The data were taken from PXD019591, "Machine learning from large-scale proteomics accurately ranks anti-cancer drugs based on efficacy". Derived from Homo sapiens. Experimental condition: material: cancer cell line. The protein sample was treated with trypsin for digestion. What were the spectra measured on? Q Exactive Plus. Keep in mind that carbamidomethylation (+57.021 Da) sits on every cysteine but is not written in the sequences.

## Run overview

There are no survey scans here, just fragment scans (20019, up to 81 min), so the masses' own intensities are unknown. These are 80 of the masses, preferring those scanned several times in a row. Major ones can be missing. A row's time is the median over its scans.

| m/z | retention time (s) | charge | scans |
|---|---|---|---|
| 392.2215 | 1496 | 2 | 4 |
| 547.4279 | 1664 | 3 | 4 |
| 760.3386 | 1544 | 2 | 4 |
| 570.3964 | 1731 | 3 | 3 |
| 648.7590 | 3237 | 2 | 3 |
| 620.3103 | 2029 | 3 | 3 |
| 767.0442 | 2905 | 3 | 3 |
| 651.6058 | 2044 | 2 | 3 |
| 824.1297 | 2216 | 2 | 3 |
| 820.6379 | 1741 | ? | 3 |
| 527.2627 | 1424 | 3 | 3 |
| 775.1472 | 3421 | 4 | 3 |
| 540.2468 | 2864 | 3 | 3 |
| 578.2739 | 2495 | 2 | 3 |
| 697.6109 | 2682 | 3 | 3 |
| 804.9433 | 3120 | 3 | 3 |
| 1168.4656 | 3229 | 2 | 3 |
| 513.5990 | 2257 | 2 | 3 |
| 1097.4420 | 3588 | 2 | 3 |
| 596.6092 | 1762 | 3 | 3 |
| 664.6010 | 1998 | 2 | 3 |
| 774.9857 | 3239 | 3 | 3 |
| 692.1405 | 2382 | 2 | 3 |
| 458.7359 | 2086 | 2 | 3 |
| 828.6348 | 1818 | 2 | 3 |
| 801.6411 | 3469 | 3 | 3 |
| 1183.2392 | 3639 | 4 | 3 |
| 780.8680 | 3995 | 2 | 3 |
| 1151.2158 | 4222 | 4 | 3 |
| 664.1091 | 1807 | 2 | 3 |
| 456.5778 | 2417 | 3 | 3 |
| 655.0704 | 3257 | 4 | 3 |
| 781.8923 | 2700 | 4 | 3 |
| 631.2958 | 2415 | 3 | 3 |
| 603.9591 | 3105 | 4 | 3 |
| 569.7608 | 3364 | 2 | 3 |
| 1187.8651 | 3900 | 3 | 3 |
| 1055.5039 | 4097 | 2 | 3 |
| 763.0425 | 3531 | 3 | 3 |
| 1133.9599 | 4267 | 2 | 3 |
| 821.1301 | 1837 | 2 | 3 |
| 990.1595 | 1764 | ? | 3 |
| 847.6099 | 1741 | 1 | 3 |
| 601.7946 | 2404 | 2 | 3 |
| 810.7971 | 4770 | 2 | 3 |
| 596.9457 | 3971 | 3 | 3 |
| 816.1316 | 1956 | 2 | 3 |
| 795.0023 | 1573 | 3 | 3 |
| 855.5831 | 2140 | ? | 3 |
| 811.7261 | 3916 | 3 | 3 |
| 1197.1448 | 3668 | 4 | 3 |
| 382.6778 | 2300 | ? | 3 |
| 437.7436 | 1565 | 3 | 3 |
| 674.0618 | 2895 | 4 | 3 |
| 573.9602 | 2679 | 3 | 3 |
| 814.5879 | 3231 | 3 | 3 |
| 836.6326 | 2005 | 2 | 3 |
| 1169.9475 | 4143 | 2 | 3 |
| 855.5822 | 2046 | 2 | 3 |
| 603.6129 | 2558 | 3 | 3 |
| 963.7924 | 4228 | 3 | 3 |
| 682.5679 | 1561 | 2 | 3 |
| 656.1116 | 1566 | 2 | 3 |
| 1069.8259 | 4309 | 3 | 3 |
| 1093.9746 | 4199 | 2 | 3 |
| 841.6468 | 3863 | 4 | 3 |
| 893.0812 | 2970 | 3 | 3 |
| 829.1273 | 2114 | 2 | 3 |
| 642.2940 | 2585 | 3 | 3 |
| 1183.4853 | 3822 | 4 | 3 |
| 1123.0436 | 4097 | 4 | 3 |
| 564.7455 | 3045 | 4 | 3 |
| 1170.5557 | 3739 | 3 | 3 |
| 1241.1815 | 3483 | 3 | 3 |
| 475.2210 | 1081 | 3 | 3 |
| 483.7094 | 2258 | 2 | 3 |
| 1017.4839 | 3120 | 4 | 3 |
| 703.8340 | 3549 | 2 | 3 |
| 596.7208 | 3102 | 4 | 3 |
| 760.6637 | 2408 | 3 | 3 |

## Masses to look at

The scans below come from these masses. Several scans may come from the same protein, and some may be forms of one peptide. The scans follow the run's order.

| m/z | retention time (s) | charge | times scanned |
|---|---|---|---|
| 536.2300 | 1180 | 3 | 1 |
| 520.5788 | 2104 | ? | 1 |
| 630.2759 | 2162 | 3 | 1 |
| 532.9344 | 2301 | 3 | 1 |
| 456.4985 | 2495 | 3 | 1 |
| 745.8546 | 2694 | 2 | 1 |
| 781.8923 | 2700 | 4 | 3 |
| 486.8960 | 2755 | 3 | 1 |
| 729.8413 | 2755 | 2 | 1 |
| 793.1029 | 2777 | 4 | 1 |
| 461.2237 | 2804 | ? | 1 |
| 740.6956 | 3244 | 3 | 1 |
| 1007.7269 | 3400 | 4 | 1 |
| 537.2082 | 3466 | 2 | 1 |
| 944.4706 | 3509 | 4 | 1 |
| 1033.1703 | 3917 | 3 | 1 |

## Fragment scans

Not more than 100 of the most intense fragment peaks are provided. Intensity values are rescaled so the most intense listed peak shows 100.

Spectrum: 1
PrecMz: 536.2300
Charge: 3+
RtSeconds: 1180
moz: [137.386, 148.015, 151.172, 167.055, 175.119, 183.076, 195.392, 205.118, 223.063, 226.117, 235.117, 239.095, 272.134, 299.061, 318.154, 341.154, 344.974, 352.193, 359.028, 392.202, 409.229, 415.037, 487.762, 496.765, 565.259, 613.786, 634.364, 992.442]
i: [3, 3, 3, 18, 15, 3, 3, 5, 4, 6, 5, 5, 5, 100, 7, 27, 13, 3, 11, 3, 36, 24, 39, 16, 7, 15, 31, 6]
Sequences that fit:
  AQT(ph)PHEDGGPQPHR	90%
From: E3 ubiquitin-protein ligase TRIM56 (TRIM56, Q9BRZ2)
Assignments: 175.119 is y1, 183.076 is b2-NH3, 205.118 is y3 2+, 392.202 is y3-NH3, 409.229 is y3, 565.259 is y10 2+, 613.786 is y11 2+, 992.442 is y9

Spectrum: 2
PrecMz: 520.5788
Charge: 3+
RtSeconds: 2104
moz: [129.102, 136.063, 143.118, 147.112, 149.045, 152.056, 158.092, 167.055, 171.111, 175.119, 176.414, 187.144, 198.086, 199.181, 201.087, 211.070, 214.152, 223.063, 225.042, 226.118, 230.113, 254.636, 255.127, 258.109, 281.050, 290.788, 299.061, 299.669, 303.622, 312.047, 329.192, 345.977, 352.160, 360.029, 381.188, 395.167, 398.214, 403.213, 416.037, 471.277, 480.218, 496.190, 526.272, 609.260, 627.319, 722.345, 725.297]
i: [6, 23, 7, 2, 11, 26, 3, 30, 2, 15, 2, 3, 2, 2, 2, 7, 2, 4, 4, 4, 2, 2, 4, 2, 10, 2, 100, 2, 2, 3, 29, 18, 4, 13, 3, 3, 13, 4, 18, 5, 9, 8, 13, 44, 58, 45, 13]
Sequences that fit:
  VDHGAEIITQS(ph)PGR	99%
From: Microtubule-associated protein 2 (MAP2, P11137)
Assignments: 158.092 is y1-NH3, 175.119 is y1, 201.087 is internal-AE, 230.113 is internal-TQ, 258.109 is internal-GAE, 303.622 is y5-H2O 2+, 329.192 is y3, 352.160 is b3, 395.167 is internal-HGAE, 398.214 is y4-H3PO4, 480.218 is b5, 496.190 is y4, 526.272 is y5-H3PO4, 609.260 is b6, 627.319 is y6-H3PO4, 722.345 is b7, 725.297 is y6

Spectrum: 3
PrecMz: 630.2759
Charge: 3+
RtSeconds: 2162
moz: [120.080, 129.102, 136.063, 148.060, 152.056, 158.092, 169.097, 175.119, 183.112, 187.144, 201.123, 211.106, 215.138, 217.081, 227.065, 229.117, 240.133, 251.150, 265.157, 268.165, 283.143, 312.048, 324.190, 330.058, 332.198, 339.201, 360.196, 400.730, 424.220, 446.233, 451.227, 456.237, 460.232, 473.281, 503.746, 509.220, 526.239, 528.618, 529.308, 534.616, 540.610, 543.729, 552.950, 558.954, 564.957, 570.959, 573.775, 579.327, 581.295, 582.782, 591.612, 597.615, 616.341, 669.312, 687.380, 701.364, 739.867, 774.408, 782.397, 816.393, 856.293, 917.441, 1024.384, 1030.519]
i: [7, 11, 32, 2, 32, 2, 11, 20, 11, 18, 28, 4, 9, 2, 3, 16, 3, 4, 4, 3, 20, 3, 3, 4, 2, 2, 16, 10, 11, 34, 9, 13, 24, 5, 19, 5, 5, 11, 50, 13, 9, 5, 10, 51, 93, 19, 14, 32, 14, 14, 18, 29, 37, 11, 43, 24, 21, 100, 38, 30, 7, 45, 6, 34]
Sequences that fit:
  TLS(ph)RCS(ph)LHSASPASVR	70%
  T(ph)LSRCS(ph)LHSASPASVR	15%
  T(ph)LS(ph)RCSLHSASPASVR	5%
From: NHS-like protein 3 (NHSL3, Q9P206)
Assignments, taking the likeliest candidate: 158.092 is y1-NH3, 175.119 is y1, 187.144 is a2, 215.138 is b2, 265.157 is y5 2+, 456.237 is y9 2+, 509.220 is b8-H3PO4 2+, 529.308 is y5, 597.615 is parent-H3PO4 3+, 616.341 is y6, 687.380 is y7, 774.408 is y8

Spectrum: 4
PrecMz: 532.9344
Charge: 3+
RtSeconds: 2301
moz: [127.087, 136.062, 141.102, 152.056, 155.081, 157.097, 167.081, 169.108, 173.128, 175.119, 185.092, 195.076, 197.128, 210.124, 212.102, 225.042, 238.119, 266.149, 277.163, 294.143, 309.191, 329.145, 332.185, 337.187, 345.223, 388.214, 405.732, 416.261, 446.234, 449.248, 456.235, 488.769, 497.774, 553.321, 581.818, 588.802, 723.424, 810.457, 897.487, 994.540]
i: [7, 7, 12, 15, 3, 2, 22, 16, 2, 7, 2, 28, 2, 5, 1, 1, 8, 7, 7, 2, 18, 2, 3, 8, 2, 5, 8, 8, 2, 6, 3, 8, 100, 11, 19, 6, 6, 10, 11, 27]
Sequences that fit:
  AS(ph)PVPAPSSGLHAAVR	99%
From: NHS-like protein 3 (NHSL3, Q9P206)
Assignments: 157.097 is internal-PS-CO, 167.081 is internal-PS-H2O, 175.119 is y1, 185.092 is internal-PS, 197.128 is internal-PV, 238.119 is b3-H3PO4, 266.149 is internal-PAP, 277.163 is y5 2+, 329.145 is internal-PSSG, 337.187 is b4-H3PO4, 345.223 is y3, 405.732 is y8 2+, 416.261 is y4, 449.248 is y9 2+, 488.769 is y10-H2O 2+, 497.774 is y10 2+, 553.321 is y5, 581.818 is y12 2+, 723.424 is y7, 810.457 is y8, 897.487 is y9, 994.540 is y10

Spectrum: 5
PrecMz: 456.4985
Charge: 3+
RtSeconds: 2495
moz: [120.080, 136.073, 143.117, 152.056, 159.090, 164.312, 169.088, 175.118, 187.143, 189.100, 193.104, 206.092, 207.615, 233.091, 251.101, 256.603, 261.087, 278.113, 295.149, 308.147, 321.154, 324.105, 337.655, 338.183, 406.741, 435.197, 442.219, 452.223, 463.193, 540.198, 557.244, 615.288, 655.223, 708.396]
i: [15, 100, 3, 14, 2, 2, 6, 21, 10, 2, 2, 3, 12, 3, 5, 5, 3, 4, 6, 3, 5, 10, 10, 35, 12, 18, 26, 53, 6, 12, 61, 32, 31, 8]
Sequences that fit:
  S(ph)RS(ph)FDYNYR	99%
From: Serine/arginine-rich splicing factor 10 (SRSF10, O75494)
Assignments: 120.080 is immonium F, 136.073 is immonium Y, 175.118 is y1, 278.113 is internal-YN, 308.147 is y4 2+, 321.154 is y2-NH3, 324.105 is b2, 338.183 is y2, 435.197 is y3-NH3, 452.223 is y3, 540.198 is b4-H3PO4, 615.288 is y4, 655.223 is b5-H3PO4

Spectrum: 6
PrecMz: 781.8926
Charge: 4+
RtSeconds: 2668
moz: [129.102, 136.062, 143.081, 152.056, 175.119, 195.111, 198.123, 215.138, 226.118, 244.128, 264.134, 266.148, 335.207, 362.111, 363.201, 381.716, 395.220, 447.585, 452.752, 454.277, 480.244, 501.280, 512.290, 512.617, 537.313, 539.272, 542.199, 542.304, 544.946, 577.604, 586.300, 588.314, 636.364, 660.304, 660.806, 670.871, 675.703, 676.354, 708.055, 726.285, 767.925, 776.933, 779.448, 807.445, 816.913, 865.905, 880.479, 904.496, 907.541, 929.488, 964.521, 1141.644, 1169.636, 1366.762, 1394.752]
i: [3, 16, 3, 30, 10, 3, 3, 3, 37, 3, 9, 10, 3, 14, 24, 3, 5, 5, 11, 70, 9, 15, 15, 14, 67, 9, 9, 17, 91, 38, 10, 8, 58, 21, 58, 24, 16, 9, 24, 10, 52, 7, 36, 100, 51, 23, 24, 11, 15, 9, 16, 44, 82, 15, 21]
Sequences that fit:
  AATAARPPAPPPAPQPPS(ph)PTPS(ph)PPRPTLAR	85%
  AATAARPPAPPPAPQPPSPT(ph)PS(ph)PPRPTLAR	5%
From: Isoform 3 of Proline-rich AKT1 substrate 1 (AKT1S1, Q96B36-3) (or a close relative)
Assignments, taking the likeliest candidate: 143.081 is b2, 175.119 is y1, 195.111 is internal-PP, 215.138 is internal-TL, 226.118 is b3-H2O, 244.128 is b3, 266.148 is internal-PPA, 362.111 is internal-PPS(ph), 363.201 is internal-PPAP, 395.220 is b9-H2O 2+, 452.752 is b10 2+, 454.277 is y8 2+, 501.280 is b11 2+, 537.313 is y10-H3PO4 2+, 542.304 is b6, 577.604 is y15 3+, 586.300 is y10 2+, 588.314 is internal-PPPAPQ, 636.364 is y12-H3PO4 2+, 779.448 is a9, 807.445 is b9, 816.913 is y15-H3PO4 2+, 865.905 is y15 2+, 904.496 is b10, 907.541 is y8, 1141.644 is a13, 1169.636 is b13, 1366.762 is a15, 1394.752 is b15

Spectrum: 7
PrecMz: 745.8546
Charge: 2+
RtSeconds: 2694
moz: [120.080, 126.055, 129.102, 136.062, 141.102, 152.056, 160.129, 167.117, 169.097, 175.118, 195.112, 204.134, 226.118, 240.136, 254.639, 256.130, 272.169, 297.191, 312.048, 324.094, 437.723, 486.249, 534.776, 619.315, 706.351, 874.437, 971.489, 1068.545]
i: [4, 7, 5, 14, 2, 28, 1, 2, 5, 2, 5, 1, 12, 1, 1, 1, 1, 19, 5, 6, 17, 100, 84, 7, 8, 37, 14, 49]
Sequences that fit:
  S(ph)VGVPPPASPSYPR	99%
From: NHS-like protein 3 (NHSL3, Q9P206)
Assignments: 167.117 is internal-PP-CO, 169.097 is b2-H3PO4, 175.118 is y1, 195.112 is internal-PP, 226.118 is b3-H3PO4, 256.130 is internal-PAS, 272.169 is y2, 324.094 is b3, 437.723 is y8 2+, 486.249 is y9 2+, 534.776 is y10 2+, 619.315 is y5, 706.351 is y6, 874.437 is y8, 971.489 is y9, 1068.545 is y10

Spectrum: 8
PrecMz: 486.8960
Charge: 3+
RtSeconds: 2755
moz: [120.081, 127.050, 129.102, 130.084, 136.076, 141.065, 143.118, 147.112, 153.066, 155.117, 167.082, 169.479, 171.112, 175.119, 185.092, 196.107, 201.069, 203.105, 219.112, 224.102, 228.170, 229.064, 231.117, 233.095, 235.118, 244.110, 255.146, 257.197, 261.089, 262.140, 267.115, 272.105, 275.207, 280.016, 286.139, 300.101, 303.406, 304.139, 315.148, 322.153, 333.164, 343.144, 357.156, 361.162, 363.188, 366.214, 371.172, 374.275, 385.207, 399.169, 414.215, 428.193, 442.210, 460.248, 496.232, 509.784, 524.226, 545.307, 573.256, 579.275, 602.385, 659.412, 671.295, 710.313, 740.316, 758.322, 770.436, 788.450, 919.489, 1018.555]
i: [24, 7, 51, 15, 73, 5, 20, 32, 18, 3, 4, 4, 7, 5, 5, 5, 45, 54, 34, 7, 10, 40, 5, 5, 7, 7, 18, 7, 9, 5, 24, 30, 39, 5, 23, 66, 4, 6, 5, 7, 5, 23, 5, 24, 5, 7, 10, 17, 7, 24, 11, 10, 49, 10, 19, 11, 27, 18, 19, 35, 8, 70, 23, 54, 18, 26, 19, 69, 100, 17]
Sequences that fit:
  AS(ph)MAVMEGDLVKK	99%
From: Rho GTPase-activating protein 17 (ARHGAP17, Q68EM7)
Assignments: 129.102 is y1-H2O, 130.084 is y1-NH3, 141.065 is b2-H3PO4, 147.112 is y1, 257.197 is y2-H2O, 272.105 is b3-H3PO4, 275.207 is y2, 286.139 is internal-GDL, 343.144 is b4-H3PO4, 374.275 is y3, 385.207 is internal-GDLV, 442.210 is b5-H3PO4, 460.248 is y8 2+, 509.784 is y9 2+, 573.256 is b6-H3PO4, 602.385 is y5, 659.412 is y6, 770.436 is y7-H2O, 788.450 is y7, 919.489 is y8, 1018.555 is y9

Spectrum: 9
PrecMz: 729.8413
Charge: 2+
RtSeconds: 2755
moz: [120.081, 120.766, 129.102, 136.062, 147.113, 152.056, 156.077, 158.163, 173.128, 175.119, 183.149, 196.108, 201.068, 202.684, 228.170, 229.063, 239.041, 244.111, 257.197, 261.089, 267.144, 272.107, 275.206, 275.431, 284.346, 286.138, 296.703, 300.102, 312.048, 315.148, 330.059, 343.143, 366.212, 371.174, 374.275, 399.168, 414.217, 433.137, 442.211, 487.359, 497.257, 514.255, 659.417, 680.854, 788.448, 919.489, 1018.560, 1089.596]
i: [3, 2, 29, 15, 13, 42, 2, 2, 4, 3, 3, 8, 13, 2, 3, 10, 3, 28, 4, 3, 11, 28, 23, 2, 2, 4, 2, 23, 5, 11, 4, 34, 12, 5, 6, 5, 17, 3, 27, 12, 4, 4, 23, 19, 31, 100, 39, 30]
The same neutral mass as scan 8, in a different charge state and at about the same time. Recurring here: scan 8's y1, y2, y3, y7, y8 and y9.
Sequences that fit:
  AS(ph)MAVMEGDLVKK	99%
From: Rho GTPase-activating protein 17 (ARHGAP17, Q68EM7)
Assignments: 129.102 is y1-H2O, 147.113 is y1, 228.170 is internal-VK, 239.041 is b2, 257.197 is y2-H2O, 261.089 is internal-ME, 272.107 is b3-H3PO4, 275.206 is y2, 286.138 is internal-GDL, 343.143 is b4-H3PO4, 374.275 is y3, 433.137 is internal-MEGD, 442.211 is b5-H3PO4, 487.359 is y4, 680.854 is parent-H3PO4 2+, 788.448 is y7, 919.489 is y8, 1018.560 is y9, 1089.596 is y10

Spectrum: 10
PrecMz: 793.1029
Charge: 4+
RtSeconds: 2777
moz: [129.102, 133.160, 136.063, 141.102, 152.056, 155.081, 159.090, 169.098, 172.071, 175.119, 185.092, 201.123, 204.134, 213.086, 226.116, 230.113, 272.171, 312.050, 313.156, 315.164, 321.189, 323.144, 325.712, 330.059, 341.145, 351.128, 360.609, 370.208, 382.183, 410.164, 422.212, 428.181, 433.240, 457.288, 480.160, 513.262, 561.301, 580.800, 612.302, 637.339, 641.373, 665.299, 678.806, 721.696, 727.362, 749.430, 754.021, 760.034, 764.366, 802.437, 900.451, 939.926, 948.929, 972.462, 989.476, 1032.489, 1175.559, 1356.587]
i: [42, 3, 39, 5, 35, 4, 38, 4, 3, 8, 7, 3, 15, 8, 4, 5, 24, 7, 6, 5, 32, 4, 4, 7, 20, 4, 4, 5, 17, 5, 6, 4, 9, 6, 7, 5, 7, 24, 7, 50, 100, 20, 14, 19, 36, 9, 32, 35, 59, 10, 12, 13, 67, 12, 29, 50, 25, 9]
Sequences that fit:
  GDAVANHVPAGWPDQSLAES(ph)DSEDPSGKPR	80%
  GDAVANHVPAGWPDQSLAESDS(ph)EDPSGKPR	10%
From: Cadherin EGF LAG seven-pass G-type receptor 1 (CELSR1, Q9NYQ6)
Assignments, taking the likeliest candidate: 141.102 is internal-PA-CO, 159.090 is immonium W, 169.098 is internal-PA, 175.119 is y1, 185.092 is internal-PS, 201.123 is internal-SL, 213.086 is internal-PD, 226.116 is internal-PAG, 272.171 is y2, 321.189 is y6 2+, 323.144 is internal-ANH, 341.145 is internal-PDQ, 370.208 is internal-PSGK, 422.212 is b9-H2O 2+, 457.288 is y4, 612.302 is internal-PDQSLA, 641.373 is y6, 665.299 is b7, 678.806 is y13-H3PO4 2+, 764.366 is b8, 948.929 is y18-H3PO4 2+, 972.462 is y9, 989.476 is b11, 1175.559 is b12, 1356.587 is y13-H3PO4

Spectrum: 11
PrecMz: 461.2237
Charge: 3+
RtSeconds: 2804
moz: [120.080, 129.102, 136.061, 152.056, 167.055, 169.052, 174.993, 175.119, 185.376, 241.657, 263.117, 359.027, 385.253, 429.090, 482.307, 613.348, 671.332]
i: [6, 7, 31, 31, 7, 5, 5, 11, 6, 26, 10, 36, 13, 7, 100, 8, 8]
Sequences that fit:
  KSDASS(ph)LMPPLR	30%
  KS(ph)DASSLMPPLR	30%
  KSDAS(ph)SLMPPLR	25%
From: DENN domain-containing protein 5A (DENND5A, Q6IQ26)
Assignments, taking the likeliest candidate: 175.119 is y1, 241.657 is y4 2+, 385.253 is y3, 482.307 is y4, 613.348 is y5, 671.332 is b7-H3PO4

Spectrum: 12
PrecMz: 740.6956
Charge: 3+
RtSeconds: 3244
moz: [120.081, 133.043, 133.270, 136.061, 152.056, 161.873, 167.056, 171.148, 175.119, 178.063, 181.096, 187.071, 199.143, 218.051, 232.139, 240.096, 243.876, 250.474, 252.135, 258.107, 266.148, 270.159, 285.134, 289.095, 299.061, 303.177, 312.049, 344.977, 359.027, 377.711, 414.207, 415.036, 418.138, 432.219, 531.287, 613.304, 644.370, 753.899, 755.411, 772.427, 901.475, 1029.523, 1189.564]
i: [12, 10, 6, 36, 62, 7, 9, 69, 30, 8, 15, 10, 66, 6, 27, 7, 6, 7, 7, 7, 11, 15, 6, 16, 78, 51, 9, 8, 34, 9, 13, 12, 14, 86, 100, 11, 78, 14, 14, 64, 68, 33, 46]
Sequences that fit:
  VVAPTISS(ph)PVCQEQLVEAGR	60%
  VVAPTIS(ph)SPVCQEQLVEAGR	25%
  VVAPT(ph)ISSPVCQEQLVEAGR	15%
From: Talin-1 (TLN1, Q9Y490)
Assignments, taking the likeliest candidate: 133.043 is immonium C(cam), 171.148 is a2, 175.119 is y1, 199.143 is b2, 232.139 is y2, 240.096 is internal-QE-H2O, 258.107 is internal-QE, 266.148 is y5 2+, 289.095 is internal-CQ, 303.177 is y3, 377.711 is y7-H2O 2+, 414.207 is y4-H2O, 418.138 is internal-CQE, 432.219 is y4, 531.287 is y5, 644.370 is y6, 755.411 is y7-NH3, 772.427 is y7, 901.475 is y8, 1029.523 is y9, 1189.564 is y10

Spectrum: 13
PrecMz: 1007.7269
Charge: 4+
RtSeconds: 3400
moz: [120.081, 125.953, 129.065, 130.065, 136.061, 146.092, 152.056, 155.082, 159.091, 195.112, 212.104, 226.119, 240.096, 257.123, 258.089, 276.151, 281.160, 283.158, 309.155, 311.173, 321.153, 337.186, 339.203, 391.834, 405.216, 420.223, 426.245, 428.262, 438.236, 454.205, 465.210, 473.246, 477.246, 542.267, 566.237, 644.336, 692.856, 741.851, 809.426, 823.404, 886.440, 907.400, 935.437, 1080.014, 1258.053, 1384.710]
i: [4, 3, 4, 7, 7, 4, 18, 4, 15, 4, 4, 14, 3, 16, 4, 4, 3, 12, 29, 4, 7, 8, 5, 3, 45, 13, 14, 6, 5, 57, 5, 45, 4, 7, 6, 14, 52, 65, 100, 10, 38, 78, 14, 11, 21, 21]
Sequences that fit:
  QQPQLPRPPTTGGSEGAGAAPCPPNPANSWVPGLS(ph)PGGSR	60%
From: NHS-like protein 3 (NHSL3, Q9P206), if the peptide is right
Assignments: 129.065 is internal-GA, 155.082 is internal-PG, 159.091 is immonium W, 195.112 is internal-PP, 212.104 is internal-PN, 226.119 is internal-QP, 240.096 is b2-NH3, 257.123 is b2, 258.089 is internal-PC, 309.155 is internal-PPN, 339.203 is internal-PQL, 405.216 is y9-H3PO4 2+, 454.205 is y9 2+, 465.210 is b4-NH3, 473.246 is y5, 477.246 is internal-PPNPA, 542.267 is y6-H3PO4, 566.237 is internal-PCPPN, 809.426 is y9-H3PO4, 886.440 is y18-H3PO4 2+, 907.400 is y9, 935.437 is y18 2+, 1080.014 is b22 2+

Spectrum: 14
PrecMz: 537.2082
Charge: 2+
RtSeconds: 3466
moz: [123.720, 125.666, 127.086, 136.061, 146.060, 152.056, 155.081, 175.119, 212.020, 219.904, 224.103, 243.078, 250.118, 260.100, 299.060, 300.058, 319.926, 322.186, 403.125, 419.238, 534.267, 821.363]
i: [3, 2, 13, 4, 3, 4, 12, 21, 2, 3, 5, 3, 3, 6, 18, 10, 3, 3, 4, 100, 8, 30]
Sequences that fit: no reliable match

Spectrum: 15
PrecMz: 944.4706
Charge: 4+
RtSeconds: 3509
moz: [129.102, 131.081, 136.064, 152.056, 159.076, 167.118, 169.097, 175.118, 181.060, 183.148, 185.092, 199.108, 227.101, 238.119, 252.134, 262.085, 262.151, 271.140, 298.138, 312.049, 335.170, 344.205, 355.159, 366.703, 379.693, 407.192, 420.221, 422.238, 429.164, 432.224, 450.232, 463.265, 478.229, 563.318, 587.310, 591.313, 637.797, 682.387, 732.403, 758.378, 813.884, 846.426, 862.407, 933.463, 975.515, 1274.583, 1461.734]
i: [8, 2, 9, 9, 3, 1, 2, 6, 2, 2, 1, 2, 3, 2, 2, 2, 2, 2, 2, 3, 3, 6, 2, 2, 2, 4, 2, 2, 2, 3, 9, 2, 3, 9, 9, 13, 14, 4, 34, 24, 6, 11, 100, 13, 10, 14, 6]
Sequences that fit:
  KPPGT(ph)PPPSALPLGAPPPDALPPGPTPEDSPSLETGSR	65%
  KPPGTPPPS(ph)ALPLGAPPPDALPPGPTPEDSPSLETGSR	25%
From: Golgi reassembly-stacking protein 1 (GORASP1, Q9BQQ3)
Assignments, taking the likeliest candidate: 131.081 is internal-SA-CO, 159.076 is internal-SA, 169.097 is internal-AP, 175.118 is y1, 185.092 is internal-PS, 199.108 is internal-PT, 227.101 is internal-PE, 252.134 is internal-PPG, 262.151 is y2, 407.192 is internal-PPPD, 420.221 is y4, 429.164 is internal-PEDS, 450.232 is internal-PPPSA, 463.265 is b5-H3PO4, 478.229 is internal-PPPDA, 563.318 is internal-PPPSAL, 591.313 is internal-PPPDAL, 637.797 is y12 2+, 682.387 is b15-H3PO4 2+, 813.884 is y16 2+, 846.426 is y8, 862.407 is y17 2+, 933.463 is y9, 1274.583 is y12, 1461.734 is b15

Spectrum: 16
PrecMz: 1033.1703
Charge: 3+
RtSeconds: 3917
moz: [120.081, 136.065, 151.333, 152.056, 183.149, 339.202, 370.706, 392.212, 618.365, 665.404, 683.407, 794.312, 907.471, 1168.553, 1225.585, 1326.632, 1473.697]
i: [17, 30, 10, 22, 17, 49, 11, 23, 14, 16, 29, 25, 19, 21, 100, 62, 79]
Sequences that fit:
  S(ph)KSATLLYDQPLQVFTGSSSSSDLISGTK	40%
  SKS(ph)ATLLYDQPLQVFTGSSSSSDLISGTK	25%
  SKSAT(ph)LLYDQPLQVFTGSSSSSDLISGTK	20%
From: Erbin (ERBIN, Q96RT1)
Assignments, taking the likeliest candidate: 120.081 is immonium F, 339.202 is internal-QPL, 392.212 is y4, 683.407 is b7-H3PO4, 907.471 is y9, 1168.553 is y12, 1225.585 is y13, 1326.632 is y14, 1473.697 is y15

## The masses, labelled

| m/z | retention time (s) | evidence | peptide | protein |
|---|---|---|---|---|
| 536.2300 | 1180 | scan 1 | AQT(ph)PHEDGGPQPHR | TRIM56 |
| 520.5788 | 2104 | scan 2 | VDHGAEIITQS(ph)PGR | MAP2 |
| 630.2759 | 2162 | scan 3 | TLS(ph)RCS(ph)LHSASPASVR (site uncertain) | NHSL3 |
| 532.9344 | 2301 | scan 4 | AS(ph)PVPAPSSGLHAAVR | NHSL3 |
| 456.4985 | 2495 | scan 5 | S(ph)RS(ph)FDYNYR | SRSF10 |
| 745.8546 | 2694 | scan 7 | S(ph)VGVPPPASPSYPR | NHSL3 |
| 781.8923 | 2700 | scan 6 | AATAARPPAPPPAPQPPS(ph)PTPS(ph)PPRPTLAR (site uncertain) | AKT1S1 (or a close relative) |
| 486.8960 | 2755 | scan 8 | AS(ph)MAVMEGDLVKK | ARHGAP17 |
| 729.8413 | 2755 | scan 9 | AS(ph)MAVMEGDLVKK | ARHGAP17 |
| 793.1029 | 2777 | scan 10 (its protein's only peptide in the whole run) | GDAVANHVPAGWPDQSLAES(ph)DSEDPSGKPR (site uncertain) | CELSR1 (rests on one peptide) |
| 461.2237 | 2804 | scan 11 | KSDASS(ph)LMPPLR (site uncertain) | DENND5A |
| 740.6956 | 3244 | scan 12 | VVAPTISS(ph)PVCQEQLVEAGR (site uncertain) | TLN1 |
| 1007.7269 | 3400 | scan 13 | QQPQLPRPPTTGGSEGAGAAPCPPNPANSWVPGLS(ph)PGGSR (uncertain) | NHSL3, if the peptide is right |
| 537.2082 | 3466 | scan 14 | not assigned | - |
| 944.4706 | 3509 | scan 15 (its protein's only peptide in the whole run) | KPPGT(ph)PPPSALPLGAPPPDALPPGPTPEDSPSLETGSR (site uncertain) | GORASP1 (rests on one peptide) |
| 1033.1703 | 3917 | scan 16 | S(ph)KSATLLYDQPLQVFTGSSSSSDLISGTK (site uncertain) | ERBIN |

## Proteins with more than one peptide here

- Scans 3, 4 and 7: 3 peptides of NHS-like protein 3 (NHSL3, Q9P206). These scans cover residues 317-332, 861-876 and 971-984 of its 1035 residues. Scan 13 may belong here too.